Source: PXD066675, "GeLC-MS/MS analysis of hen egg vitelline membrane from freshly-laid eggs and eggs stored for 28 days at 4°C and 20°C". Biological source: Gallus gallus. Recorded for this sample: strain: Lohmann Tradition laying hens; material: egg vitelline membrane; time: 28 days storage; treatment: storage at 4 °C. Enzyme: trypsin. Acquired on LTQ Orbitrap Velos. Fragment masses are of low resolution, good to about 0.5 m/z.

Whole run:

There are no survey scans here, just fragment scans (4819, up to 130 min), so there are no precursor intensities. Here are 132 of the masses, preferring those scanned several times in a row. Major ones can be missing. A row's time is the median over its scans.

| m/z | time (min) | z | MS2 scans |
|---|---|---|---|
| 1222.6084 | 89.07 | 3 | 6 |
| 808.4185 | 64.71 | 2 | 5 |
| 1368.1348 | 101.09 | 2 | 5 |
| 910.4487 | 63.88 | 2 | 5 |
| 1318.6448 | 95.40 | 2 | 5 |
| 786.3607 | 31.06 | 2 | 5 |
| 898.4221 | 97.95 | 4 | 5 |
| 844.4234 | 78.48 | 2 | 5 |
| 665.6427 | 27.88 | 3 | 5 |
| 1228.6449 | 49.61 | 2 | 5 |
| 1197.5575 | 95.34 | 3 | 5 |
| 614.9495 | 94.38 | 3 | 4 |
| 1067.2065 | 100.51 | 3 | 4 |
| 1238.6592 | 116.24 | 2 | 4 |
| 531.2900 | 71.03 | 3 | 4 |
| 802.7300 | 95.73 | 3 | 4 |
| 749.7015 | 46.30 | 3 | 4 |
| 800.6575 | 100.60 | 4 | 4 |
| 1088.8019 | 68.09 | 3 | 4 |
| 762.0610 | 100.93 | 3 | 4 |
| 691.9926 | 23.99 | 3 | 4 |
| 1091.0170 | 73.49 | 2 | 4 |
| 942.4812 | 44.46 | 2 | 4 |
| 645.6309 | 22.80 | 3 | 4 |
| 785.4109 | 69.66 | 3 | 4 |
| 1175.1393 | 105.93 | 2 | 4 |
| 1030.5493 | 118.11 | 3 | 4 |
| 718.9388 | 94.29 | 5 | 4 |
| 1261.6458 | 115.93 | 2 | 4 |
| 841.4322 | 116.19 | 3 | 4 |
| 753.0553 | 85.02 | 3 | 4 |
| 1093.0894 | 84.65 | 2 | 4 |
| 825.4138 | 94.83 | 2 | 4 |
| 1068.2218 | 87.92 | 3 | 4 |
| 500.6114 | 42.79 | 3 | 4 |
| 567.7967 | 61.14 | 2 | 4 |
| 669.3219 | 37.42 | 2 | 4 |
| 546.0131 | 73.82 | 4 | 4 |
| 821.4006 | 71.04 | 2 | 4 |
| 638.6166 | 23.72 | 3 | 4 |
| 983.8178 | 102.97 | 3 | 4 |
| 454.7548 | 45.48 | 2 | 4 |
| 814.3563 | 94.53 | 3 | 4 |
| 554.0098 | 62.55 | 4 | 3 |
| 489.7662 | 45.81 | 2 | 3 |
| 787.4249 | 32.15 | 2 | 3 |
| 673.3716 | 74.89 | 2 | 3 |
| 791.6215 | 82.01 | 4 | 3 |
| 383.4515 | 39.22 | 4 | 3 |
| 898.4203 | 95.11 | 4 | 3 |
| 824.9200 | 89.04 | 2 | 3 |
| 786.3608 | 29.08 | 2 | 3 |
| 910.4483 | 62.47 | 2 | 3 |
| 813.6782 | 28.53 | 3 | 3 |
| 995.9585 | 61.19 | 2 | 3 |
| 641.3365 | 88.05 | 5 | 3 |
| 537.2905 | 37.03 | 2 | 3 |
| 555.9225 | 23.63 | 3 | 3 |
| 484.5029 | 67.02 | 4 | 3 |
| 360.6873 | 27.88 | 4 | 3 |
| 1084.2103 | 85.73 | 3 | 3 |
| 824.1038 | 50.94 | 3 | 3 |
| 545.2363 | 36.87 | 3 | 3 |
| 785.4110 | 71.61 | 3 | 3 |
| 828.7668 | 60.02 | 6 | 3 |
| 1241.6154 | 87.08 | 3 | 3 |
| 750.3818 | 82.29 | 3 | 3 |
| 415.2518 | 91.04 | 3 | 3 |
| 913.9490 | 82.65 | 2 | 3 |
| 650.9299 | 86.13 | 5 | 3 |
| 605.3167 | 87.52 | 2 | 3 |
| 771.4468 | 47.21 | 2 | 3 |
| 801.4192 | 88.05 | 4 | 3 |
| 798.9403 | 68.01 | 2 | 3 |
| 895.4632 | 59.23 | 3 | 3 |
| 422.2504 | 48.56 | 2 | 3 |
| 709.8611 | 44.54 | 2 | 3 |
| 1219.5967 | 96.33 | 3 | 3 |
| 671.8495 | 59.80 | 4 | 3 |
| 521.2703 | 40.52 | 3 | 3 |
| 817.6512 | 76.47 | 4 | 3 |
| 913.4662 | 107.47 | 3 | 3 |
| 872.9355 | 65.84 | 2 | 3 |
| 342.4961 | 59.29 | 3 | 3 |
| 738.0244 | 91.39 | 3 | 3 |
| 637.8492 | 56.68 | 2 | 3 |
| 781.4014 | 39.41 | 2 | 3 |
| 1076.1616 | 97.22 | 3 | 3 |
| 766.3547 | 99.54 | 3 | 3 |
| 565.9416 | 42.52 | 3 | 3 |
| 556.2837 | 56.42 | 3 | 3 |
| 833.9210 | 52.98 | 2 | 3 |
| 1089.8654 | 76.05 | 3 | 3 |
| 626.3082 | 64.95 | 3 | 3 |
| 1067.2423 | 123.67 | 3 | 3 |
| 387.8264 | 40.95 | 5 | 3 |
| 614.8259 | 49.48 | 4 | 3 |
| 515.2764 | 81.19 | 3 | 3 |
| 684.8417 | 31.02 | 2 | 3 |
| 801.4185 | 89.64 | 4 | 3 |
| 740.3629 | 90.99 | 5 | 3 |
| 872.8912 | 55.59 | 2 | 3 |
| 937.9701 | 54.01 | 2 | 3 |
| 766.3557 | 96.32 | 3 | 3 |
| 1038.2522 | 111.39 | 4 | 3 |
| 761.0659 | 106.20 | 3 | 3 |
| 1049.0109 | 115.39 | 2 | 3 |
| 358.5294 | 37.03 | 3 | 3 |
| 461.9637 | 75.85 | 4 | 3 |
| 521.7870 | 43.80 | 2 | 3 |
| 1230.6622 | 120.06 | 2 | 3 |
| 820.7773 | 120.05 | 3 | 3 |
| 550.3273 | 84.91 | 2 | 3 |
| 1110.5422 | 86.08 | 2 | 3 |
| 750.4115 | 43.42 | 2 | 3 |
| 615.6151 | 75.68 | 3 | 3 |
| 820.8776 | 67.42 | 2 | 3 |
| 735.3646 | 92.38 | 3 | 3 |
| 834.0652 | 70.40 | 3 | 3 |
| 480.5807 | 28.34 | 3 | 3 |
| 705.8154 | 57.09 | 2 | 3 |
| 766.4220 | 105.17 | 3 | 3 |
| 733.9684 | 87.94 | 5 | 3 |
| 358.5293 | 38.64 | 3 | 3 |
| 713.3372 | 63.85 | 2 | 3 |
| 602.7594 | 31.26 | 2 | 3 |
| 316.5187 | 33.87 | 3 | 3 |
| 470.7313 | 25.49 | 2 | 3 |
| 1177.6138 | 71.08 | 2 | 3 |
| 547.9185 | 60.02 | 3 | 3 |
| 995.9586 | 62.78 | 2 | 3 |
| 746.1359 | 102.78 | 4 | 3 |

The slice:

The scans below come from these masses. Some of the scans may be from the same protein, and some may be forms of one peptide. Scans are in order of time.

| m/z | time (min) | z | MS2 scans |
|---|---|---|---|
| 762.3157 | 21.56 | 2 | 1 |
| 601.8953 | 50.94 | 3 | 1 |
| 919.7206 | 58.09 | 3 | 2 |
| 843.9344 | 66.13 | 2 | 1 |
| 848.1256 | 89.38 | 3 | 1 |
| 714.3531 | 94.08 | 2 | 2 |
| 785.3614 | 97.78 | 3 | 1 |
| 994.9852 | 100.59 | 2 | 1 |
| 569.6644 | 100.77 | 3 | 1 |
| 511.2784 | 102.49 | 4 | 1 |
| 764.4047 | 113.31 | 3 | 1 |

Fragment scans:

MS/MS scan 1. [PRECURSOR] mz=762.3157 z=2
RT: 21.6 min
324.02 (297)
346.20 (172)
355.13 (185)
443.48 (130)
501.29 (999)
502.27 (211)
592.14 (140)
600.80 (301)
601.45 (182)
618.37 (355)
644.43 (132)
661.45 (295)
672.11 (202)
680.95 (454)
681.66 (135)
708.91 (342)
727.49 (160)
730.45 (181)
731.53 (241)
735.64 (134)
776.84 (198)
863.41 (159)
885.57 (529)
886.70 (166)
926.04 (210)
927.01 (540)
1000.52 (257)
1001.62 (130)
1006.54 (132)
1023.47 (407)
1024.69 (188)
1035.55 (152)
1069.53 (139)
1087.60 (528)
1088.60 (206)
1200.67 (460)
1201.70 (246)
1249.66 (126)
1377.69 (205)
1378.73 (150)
Fragment assignments:
443.48: y8++
501.29: y5+
502.27: y5+ iso1
592.14: y11-H2O++
600.80: y11++
644.43: y6-NH3+
661.45: y6+
672.11: y12-H2O++
680.95: y12++
730.45: y7-H2O+
863.41: b7+
885.57: y8+
886.70: y8+ iso1
1000.52: y9+
1001.62: y9+ iso1
1023.47: b8+
1069.53: y10-H2O+
1087.60: y10+
1088.60: y10+ iso1
1200.67: y11+
1201.70: y11+ iso1
1377.69: b12+
1378.73: b12+ iso1
Top candidate: YC[Carbamidomethyl]LSDHSC[Carbamidomethyl]PGAEK
How sure: 99%

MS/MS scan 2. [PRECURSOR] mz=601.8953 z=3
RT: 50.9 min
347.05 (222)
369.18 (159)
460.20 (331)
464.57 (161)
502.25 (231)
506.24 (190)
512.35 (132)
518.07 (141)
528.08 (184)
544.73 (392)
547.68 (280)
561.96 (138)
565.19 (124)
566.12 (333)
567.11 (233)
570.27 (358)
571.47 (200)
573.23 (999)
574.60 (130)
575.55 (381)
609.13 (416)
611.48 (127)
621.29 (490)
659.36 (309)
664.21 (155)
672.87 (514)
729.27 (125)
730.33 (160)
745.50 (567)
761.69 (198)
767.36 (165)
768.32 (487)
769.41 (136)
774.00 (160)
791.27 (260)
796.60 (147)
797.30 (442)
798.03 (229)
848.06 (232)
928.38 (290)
Fragment assignments:
347.05: b3+
460.20: b4+
464.57: y7++
506.24: y4+
544.73: y8++
570.27: b5-H2O+
573.23: y9++
609.13: y10++
621.29: y5+
659.36: b6+
672.87: y11++
729.27: y12++
768.32: y6+
769.41: y6+ iso1
928.38: y7+
Top candidate: DAC[Carbamidomethyl]LQAGC[Carbamidomethyl]C[Carbamidomethyl]FDDTDR
How sure: 99%

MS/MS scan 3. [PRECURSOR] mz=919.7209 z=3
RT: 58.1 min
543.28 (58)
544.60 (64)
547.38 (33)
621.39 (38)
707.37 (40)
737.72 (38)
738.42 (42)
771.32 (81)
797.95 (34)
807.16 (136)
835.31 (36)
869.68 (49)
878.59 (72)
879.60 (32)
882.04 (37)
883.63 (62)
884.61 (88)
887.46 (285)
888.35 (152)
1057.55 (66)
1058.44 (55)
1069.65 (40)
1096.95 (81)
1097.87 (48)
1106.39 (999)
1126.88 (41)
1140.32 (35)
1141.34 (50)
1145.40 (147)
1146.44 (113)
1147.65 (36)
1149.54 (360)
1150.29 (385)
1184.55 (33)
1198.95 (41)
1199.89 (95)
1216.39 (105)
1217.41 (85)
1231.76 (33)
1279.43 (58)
Fragment assignments:
547.38: b5+
621.39: y5+
707.37: b13++
771.32: b14++
807.16: b15++
835.31: b16++
1057.55: y18++
1069.65: b10+
1096.95: y19-H2O++
1106.39: y19++
1145.40: y9+
1146.44: y9+ iso1
1149.54: y20++
1198.95: y21++
1216.39: y10+
1217.41: y10+ iso1
Top candidate: LSC[Carbamidomethyl]VSPPGRDAC[Carbamidomethyl]LQAGC[Carbamidomethyl]C[Carbamidomethyl]FDDTDR
How sure: 99%

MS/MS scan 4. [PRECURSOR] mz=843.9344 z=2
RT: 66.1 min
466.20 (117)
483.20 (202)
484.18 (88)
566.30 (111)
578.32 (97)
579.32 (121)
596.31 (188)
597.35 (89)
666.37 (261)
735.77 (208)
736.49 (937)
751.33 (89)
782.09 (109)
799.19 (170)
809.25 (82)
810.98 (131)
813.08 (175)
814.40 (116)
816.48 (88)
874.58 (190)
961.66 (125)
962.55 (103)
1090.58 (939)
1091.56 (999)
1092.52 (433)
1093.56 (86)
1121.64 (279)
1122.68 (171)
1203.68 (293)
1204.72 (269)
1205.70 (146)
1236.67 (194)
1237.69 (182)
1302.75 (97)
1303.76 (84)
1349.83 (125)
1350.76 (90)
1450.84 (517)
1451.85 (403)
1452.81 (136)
Fragment assignments:
566.30: b5+
874.58: y7+
961.66: y8+
1121.64: y9+
1122.68: y9+ iso1
1236.67: y10+
1237.69: y10+ iso1
1349.83: y11+
1350.76: y11+ iso1
1450.84: y12+
1451.85: y12+ iso1
Top candidate: HVTIDC[Carbamidomethyl]SPYLQVVR
How sure: 90%

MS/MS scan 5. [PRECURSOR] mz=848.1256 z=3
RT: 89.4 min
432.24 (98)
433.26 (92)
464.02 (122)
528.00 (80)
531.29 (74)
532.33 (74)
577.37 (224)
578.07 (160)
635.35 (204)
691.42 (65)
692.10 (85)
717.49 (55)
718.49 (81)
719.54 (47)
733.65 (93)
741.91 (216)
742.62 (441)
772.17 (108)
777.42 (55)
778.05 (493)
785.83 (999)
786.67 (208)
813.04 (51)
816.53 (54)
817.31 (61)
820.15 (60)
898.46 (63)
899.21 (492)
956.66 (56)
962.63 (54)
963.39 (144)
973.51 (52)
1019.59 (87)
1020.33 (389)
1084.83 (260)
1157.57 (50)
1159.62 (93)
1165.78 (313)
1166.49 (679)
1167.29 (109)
Fragment assignments:
464.02: y9++
528.00: y10++
577.37: y11++
691.42: y13++
741.91: y14++
785.83: y15++
898.46: y17++
962.63: y18++
973.51: b8+
1019.59: y19++
1084.83: b20++
1165.78: y21++
Top candidate: LVYENQLISTIDVQPGPRGSVTR
How sure: 99%

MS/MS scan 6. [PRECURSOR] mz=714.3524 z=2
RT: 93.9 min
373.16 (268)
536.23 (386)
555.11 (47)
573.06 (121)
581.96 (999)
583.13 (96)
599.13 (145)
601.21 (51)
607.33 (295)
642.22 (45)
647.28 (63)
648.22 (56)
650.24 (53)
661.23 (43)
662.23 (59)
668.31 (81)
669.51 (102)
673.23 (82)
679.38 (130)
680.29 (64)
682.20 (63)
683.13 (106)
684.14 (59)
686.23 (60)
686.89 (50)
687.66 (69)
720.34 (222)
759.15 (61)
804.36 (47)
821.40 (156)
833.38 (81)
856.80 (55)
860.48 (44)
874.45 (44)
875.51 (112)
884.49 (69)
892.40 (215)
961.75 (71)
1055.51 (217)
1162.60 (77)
Fragment assignments:
373.16: y3+
536.23: y4+
607.33: y5+
720.34: y6+
804.36: b7-NH3+
821.40: b7+
833.38: y7+
874.45: b8-H2O+
892.40: b8+
1055.51: b9+
Top candidate: DFGM[Oxidation]QLLAYPTR
How sure: 99%

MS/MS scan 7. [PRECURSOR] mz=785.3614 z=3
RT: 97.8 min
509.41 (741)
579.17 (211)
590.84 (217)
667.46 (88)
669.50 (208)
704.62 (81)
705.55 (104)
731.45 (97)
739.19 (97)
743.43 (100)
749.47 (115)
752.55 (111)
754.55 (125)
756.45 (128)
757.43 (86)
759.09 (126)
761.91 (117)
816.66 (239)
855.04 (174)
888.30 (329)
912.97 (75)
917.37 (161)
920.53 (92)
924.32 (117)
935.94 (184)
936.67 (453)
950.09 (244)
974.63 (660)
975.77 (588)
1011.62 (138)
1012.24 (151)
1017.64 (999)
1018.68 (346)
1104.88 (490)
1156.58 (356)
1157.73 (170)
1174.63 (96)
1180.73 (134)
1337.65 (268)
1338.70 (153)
Fragment assignments:
509.41: y9++
590.84: y10++
669.50: b11++
920.53: y8+
924.32: b8+
950.09: b16++
1011.62: b9+
1017.64: y9+
1018.68: y9+ iso1
1104.88: b19++
1156.58: b10-H2O+
1157.73: b10-H2O+ iso1
1174.63: b10+
1180.73: y10+
1337.65: b11+
1338.70: b11+ iso1
Top candidate: [Carbamidomethyl]-IATDESYSSYYPDADYPLVK
How sure: 15%
Lower-ranked matches: IATD[Carbamidomethyl]ESYSSYYPDADYPLVK (confidence 10%); IATDE[Carbamidomethyl]SYSSYYPDADYPLVK (confidence 10%)

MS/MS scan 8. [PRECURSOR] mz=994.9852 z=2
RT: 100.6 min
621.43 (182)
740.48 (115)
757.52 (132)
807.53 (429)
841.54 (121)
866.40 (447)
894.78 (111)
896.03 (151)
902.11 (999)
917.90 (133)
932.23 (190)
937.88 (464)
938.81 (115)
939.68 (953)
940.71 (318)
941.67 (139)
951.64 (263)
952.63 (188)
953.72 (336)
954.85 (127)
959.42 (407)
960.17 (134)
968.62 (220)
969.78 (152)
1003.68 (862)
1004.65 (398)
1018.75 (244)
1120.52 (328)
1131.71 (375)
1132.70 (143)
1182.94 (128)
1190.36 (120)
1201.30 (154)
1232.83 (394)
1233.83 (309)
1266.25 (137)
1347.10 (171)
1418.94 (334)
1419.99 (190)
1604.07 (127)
Fragment assignments:
621.43: y5+
740.48: b7-NH3+
757.52: b7+
807.53: y6+
841.54: b8-NH3+
894.78: y15++
968.62: b9-H2O+
969.78: b9-H2O+ iso1
1003.68: y8+
1004.65: y8+ iso1
1131.71: y9+
1132.70: y9+ iso1
1232.83: y10+
1233.83: y10+ iso1
1418.94: y11+
1419.99: y11+ iso1
1604.07: y13+
Top candidate: NSIAGQWTQPVWM[Oxidation]GELR
How sure: 99%

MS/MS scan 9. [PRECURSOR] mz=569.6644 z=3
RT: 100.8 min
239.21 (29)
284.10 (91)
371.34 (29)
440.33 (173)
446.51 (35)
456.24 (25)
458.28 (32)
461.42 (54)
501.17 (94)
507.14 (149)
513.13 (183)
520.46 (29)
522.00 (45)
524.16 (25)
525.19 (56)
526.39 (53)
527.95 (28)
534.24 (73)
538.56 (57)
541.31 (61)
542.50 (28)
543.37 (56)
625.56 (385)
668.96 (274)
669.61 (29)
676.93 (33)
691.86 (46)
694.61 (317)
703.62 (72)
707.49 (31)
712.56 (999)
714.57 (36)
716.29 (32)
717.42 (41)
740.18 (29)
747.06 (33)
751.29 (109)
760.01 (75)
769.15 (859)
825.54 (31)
Fragment assignments:
284.10: b3+
371.34: b4+
440.33: b5-H2O+
458.28: b5+
507.14: y14-H2O+++
513.13: y14+++
625.56: y11++
668.96: y12++
712.56: y13++
751.29: b8-H2O+
769.15: y14++
Top candidate: GLLSSPTIITGLHLER
How sure: 90%

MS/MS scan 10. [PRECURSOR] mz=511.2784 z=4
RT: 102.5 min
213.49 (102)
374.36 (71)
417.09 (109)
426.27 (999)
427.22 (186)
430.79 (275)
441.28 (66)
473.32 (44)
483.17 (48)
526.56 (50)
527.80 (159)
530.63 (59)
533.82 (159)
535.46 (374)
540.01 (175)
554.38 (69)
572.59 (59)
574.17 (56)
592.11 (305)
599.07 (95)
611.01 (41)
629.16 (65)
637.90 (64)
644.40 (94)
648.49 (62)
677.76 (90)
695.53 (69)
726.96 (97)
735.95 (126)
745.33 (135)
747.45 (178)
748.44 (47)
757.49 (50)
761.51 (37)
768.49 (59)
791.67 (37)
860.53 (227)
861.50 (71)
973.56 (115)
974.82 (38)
Relative to scan 5, this peptide measures about 500.27 Da lighter. Shared peaks include scan 5's b8+. Moved by the same mass, divided by the ion's charge: scan 5's y13++ to 441.28 (y8++ here), y15++ to 535.46 (y10++ here), y17++ to 648.49 (y12++ here).
Fragment assignments:
426.27: y4+
427.22: y4+ iso1
430.79: b7++
441.28: y8++
535.46: y10++
554.38: y5+
592.11: y11++
637.90: b11++
648.49: y12++
695.53: b12++
735.95: b13-H2O++
745.33: b13++
747.45: b6+
748.44: b6+ iso1
768.49: y7+
860.53: b7+
861.50: b7+ iso1
973.56: b8+
Top candidate: LVYENQLISTIDVQPGPR
How sure: 90%

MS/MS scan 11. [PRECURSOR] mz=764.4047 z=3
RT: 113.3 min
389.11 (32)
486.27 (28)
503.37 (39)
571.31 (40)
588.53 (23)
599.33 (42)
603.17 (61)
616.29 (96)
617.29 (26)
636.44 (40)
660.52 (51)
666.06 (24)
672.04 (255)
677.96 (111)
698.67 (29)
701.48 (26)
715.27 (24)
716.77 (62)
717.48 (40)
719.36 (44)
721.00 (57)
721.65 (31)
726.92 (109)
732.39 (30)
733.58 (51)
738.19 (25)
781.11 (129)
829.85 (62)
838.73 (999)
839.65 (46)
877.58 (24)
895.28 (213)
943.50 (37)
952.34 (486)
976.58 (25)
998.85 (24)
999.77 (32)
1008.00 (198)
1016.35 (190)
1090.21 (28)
Fragment assignments:
389.11: b3+
486.27: b4-NH3+
503.37: b4+
599.33: b5-NH3+
616.29: b5+
617.29: b5+ iso1
636.44: y5+
660.52: y11++
672.04: y18-H2O+++ or y18-NH3+++
677.96: y18+++
726.92: y19+++
781.11: y14++
838.73: y15++
877.58: y7+
895.28: y16++
952.34: y17++
976.58: y8+
1016.35: y18++
Top candidate: IFQNLN[Deamidated]GALDEVVLKFENAR
How sure: 85%

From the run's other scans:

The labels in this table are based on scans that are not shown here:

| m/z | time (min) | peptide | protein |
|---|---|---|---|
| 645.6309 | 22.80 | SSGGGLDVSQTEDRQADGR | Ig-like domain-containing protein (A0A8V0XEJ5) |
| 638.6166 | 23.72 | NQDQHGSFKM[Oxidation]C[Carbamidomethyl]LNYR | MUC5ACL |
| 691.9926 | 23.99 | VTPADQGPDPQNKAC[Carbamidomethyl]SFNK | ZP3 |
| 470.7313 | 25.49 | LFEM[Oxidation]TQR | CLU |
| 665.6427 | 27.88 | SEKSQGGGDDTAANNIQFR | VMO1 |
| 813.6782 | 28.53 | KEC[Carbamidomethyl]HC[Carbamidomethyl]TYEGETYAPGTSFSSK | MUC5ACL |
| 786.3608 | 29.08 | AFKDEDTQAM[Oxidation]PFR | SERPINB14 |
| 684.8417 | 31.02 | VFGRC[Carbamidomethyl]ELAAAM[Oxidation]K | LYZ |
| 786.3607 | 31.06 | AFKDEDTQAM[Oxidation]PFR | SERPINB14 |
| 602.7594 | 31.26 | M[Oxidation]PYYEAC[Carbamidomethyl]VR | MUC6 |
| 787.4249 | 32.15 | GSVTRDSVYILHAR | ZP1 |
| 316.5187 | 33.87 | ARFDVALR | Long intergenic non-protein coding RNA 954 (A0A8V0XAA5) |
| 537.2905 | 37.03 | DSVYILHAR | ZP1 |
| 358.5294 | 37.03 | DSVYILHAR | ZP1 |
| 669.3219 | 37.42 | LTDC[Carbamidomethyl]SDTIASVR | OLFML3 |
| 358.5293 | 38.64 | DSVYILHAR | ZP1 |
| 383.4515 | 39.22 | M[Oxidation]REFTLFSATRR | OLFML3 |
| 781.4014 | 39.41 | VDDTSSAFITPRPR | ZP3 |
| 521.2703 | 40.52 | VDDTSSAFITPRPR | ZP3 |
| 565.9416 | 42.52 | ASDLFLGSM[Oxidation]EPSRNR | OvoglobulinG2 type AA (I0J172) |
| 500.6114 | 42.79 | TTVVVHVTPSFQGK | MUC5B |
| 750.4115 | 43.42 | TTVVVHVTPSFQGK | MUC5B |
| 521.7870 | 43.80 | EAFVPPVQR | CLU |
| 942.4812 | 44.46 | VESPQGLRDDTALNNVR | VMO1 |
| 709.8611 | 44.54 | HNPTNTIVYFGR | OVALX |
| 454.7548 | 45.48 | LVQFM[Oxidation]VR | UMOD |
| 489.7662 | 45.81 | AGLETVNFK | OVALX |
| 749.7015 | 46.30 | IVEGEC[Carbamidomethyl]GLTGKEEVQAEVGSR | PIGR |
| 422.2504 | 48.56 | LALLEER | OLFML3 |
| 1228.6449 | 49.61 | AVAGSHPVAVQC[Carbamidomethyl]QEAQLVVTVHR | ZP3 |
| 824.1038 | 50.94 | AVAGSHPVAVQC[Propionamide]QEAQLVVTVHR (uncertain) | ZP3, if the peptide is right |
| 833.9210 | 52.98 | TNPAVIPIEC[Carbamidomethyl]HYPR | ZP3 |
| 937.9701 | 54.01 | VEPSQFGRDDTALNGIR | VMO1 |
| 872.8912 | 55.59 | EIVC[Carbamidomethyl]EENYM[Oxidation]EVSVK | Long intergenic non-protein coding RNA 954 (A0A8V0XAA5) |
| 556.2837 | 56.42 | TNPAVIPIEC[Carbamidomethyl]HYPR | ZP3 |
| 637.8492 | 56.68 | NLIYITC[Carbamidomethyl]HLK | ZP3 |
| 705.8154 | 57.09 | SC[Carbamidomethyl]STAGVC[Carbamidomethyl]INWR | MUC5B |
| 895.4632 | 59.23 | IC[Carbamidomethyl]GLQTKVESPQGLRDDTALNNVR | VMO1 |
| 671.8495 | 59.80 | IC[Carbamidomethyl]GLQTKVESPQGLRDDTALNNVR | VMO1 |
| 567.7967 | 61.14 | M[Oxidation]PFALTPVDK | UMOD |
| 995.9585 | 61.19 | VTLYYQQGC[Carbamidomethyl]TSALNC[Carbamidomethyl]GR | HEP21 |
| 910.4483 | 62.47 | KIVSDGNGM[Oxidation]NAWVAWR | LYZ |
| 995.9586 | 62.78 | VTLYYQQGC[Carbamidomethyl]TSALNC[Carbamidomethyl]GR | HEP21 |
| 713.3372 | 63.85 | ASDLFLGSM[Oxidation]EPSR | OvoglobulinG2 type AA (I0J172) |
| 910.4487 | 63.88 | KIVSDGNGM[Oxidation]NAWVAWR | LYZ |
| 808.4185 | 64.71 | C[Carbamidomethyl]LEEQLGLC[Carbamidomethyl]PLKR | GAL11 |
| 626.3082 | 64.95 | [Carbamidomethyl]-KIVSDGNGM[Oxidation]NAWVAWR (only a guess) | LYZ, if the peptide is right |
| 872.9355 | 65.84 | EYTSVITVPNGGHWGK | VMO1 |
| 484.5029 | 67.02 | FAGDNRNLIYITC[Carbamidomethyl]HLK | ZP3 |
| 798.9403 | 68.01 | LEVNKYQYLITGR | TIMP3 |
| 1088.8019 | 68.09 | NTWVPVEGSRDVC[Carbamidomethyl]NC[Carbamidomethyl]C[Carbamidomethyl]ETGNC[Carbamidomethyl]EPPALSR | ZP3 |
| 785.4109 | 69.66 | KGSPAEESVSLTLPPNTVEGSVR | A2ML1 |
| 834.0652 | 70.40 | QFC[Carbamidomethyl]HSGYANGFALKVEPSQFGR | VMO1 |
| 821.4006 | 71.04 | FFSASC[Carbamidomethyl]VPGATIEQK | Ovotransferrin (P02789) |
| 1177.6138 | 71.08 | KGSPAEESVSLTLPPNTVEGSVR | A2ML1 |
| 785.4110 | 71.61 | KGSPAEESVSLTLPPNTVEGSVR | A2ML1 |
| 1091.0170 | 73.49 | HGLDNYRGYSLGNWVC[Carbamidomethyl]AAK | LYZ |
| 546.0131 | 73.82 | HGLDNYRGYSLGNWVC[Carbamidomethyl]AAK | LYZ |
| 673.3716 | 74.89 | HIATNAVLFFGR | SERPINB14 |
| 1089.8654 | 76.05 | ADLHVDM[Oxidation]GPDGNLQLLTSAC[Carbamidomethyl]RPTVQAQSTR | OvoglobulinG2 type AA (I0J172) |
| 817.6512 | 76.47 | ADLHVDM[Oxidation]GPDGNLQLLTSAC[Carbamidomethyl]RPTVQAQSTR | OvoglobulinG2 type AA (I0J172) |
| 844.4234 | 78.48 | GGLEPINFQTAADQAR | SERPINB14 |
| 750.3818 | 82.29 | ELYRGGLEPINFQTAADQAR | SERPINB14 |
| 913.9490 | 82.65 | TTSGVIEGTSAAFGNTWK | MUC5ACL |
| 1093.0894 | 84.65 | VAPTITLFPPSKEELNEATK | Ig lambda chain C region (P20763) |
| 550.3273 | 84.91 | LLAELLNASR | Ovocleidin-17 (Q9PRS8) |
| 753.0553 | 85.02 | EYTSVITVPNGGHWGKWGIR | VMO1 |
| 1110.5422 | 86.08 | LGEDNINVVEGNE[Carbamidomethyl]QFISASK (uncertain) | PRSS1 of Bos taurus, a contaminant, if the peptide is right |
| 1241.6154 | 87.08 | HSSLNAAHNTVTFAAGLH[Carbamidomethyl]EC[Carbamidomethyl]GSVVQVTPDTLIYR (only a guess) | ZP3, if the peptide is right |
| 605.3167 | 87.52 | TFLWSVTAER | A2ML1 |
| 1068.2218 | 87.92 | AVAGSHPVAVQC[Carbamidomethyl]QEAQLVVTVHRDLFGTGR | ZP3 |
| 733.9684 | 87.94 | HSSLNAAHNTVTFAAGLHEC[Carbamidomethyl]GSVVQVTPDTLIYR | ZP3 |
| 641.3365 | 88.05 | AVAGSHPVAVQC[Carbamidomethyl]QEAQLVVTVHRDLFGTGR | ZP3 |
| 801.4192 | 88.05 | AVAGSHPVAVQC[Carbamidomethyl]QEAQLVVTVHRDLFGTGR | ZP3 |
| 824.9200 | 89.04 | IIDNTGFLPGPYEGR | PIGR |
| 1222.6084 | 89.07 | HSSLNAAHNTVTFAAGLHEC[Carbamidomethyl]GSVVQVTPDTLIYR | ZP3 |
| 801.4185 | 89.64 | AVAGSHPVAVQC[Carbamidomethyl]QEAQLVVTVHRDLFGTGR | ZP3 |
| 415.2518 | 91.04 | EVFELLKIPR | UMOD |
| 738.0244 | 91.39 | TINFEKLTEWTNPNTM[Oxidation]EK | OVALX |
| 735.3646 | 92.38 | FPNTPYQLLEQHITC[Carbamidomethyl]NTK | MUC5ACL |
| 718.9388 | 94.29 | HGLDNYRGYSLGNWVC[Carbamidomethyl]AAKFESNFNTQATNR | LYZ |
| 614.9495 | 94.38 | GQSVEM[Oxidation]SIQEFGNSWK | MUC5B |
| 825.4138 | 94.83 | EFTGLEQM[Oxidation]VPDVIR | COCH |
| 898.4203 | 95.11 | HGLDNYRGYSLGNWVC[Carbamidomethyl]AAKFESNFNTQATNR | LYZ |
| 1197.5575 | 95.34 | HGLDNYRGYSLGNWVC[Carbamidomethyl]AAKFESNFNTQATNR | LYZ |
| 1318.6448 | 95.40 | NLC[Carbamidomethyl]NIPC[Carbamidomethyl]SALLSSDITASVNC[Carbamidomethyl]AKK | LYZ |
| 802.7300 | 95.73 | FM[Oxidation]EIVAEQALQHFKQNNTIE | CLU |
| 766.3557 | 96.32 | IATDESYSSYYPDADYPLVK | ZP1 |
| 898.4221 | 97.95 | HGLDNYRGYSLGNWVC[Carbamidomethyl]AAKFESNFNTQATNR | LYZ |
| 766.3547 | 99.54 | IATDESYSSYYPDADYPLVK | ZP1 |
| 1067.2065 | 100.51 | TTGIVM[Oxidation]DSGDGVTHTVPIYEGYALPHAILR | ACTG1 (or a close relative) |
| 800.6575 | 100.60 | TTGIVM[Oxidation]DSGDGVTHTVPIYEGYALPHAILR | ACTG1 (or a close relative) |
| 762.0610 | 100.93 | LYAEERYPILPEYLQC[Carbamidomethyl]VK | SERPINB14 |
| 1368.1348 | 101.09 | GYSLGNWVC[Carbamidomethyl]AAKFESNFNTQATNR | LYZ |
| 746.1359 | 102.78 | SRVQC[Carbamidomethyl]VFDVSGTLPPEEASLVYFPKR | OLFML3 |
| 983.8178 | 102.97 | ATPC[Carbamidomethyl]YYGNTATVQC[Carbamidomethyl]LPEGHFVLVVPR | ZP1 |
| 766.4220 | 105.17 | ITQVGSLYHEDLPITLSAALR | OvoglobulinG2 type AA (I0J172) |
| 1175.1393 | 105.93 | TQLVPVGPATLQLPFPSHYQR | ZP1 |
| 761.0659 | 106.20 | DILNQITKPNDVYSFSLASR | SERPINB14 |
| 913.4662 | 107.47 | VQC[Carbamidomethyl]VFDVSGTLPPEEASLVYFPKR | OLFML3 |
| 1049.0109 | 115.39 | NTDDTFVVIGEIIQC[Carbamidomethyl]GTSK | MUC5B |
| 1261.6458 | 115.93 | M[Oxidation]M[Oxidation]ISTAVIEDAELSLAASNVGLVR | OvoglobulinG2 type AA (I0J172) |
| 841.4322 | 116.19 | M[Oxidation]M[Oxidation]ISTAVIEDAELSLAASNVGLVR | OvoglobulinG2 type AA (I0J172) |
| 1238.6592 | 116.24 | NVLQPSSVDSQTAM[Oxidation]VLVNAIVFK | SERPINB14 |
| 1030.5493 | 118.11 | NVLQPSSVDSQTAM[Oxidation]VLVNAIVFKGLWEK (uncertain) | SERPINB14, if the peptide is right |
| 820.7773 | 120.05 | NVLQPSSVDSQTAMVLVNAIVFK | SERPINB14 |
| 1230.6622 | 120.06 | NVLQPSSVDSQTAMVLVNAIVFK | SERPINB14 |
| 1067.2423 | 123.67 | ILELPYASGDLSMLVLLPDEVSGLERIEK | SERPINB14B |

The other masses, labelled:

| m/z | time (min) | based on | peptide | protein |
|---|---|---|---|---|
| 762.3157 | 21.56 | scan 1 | YC[Carbamidomethyl]LSDHSC[Carbamidomethyl]PGAEK | WFDC2 |
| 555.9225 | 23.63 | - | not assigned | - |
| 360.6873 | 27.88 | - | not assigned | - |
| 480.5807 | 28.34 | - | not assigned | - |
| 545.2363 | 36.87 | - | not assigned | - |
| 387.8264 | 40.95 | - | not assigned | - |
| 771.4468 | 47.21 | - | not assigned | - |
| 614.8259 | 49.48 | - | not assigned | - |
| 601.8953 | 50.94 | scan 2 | DAC[Carbamidomethyl]LQAGC[Carbamidomethyl]C[Carbamidomethyl]FDDTDR | ZP1 |
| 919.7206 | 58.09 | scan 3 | LSC[Carbamidomethyl]VSPPGRDAC[Carbamidomethyl]LQAGC[Carbamidomethyl]C[Carbamidomethyl]FDDTDR | ZP1 |
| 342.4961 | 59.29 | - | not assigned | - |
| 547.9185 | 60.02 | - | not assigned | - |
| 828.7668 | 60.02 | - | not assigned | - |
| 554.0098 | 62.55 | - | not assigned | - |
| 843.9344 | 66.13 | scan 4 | HVTIDC[Carbamidomethyl]SPYLQVVR | SPINK5 |
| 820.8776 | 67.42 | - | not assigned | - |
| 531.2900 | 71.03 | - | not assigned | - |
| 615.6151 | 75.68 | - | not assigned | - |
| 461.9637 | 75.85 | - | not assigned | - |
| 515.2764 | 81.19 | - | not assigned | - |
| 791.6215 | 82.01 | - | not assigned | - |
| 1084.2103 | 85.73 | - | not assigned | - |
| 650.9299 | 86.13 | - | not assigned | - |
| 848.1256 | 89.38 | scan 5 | LVYENQLISTIDVQPGPRGSVTR | ZP1 |
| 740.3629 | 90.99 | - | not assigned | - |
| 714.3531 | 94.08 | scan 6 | DFGM[Oxidation]QLLAYPTR | ZP1 |
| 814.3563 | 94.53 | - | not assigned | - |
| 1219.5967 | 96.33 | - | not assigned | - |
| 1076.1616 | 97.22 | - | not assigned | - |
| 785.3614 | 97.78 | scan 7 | [Carbamidomethyl]-IATDESYSSYYPDADYPLVK (only a guess) | ZP1, if the peptide is right |
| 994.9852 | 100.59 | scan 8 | NSIAGQWTQPVWM[Oxidation]GELR | VTG2 |
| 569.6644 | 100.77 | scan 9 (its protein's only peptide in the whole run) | GLLSSPTIITGLHLER | BPIFB3 (rests on one peptide) |
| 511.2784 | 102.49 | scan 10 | LVYENQLISTIDVQPGPR | ZP1 |
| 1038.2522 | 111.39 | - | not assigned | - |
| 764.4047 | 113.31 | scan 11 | IFQNLN[Deamidated]GALDEVVLKFENAR | PLOD1 |

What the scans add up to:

- Scans 2, 3, 5, 6 and 10: 5 peptides of Zona pellucida glycoprotein 1 (ZP1, A0A8V0Z7G6). These scans cover residues 77-88, 655-678 and 755-777 of its 1100 residues. Scan 7 may belong here too.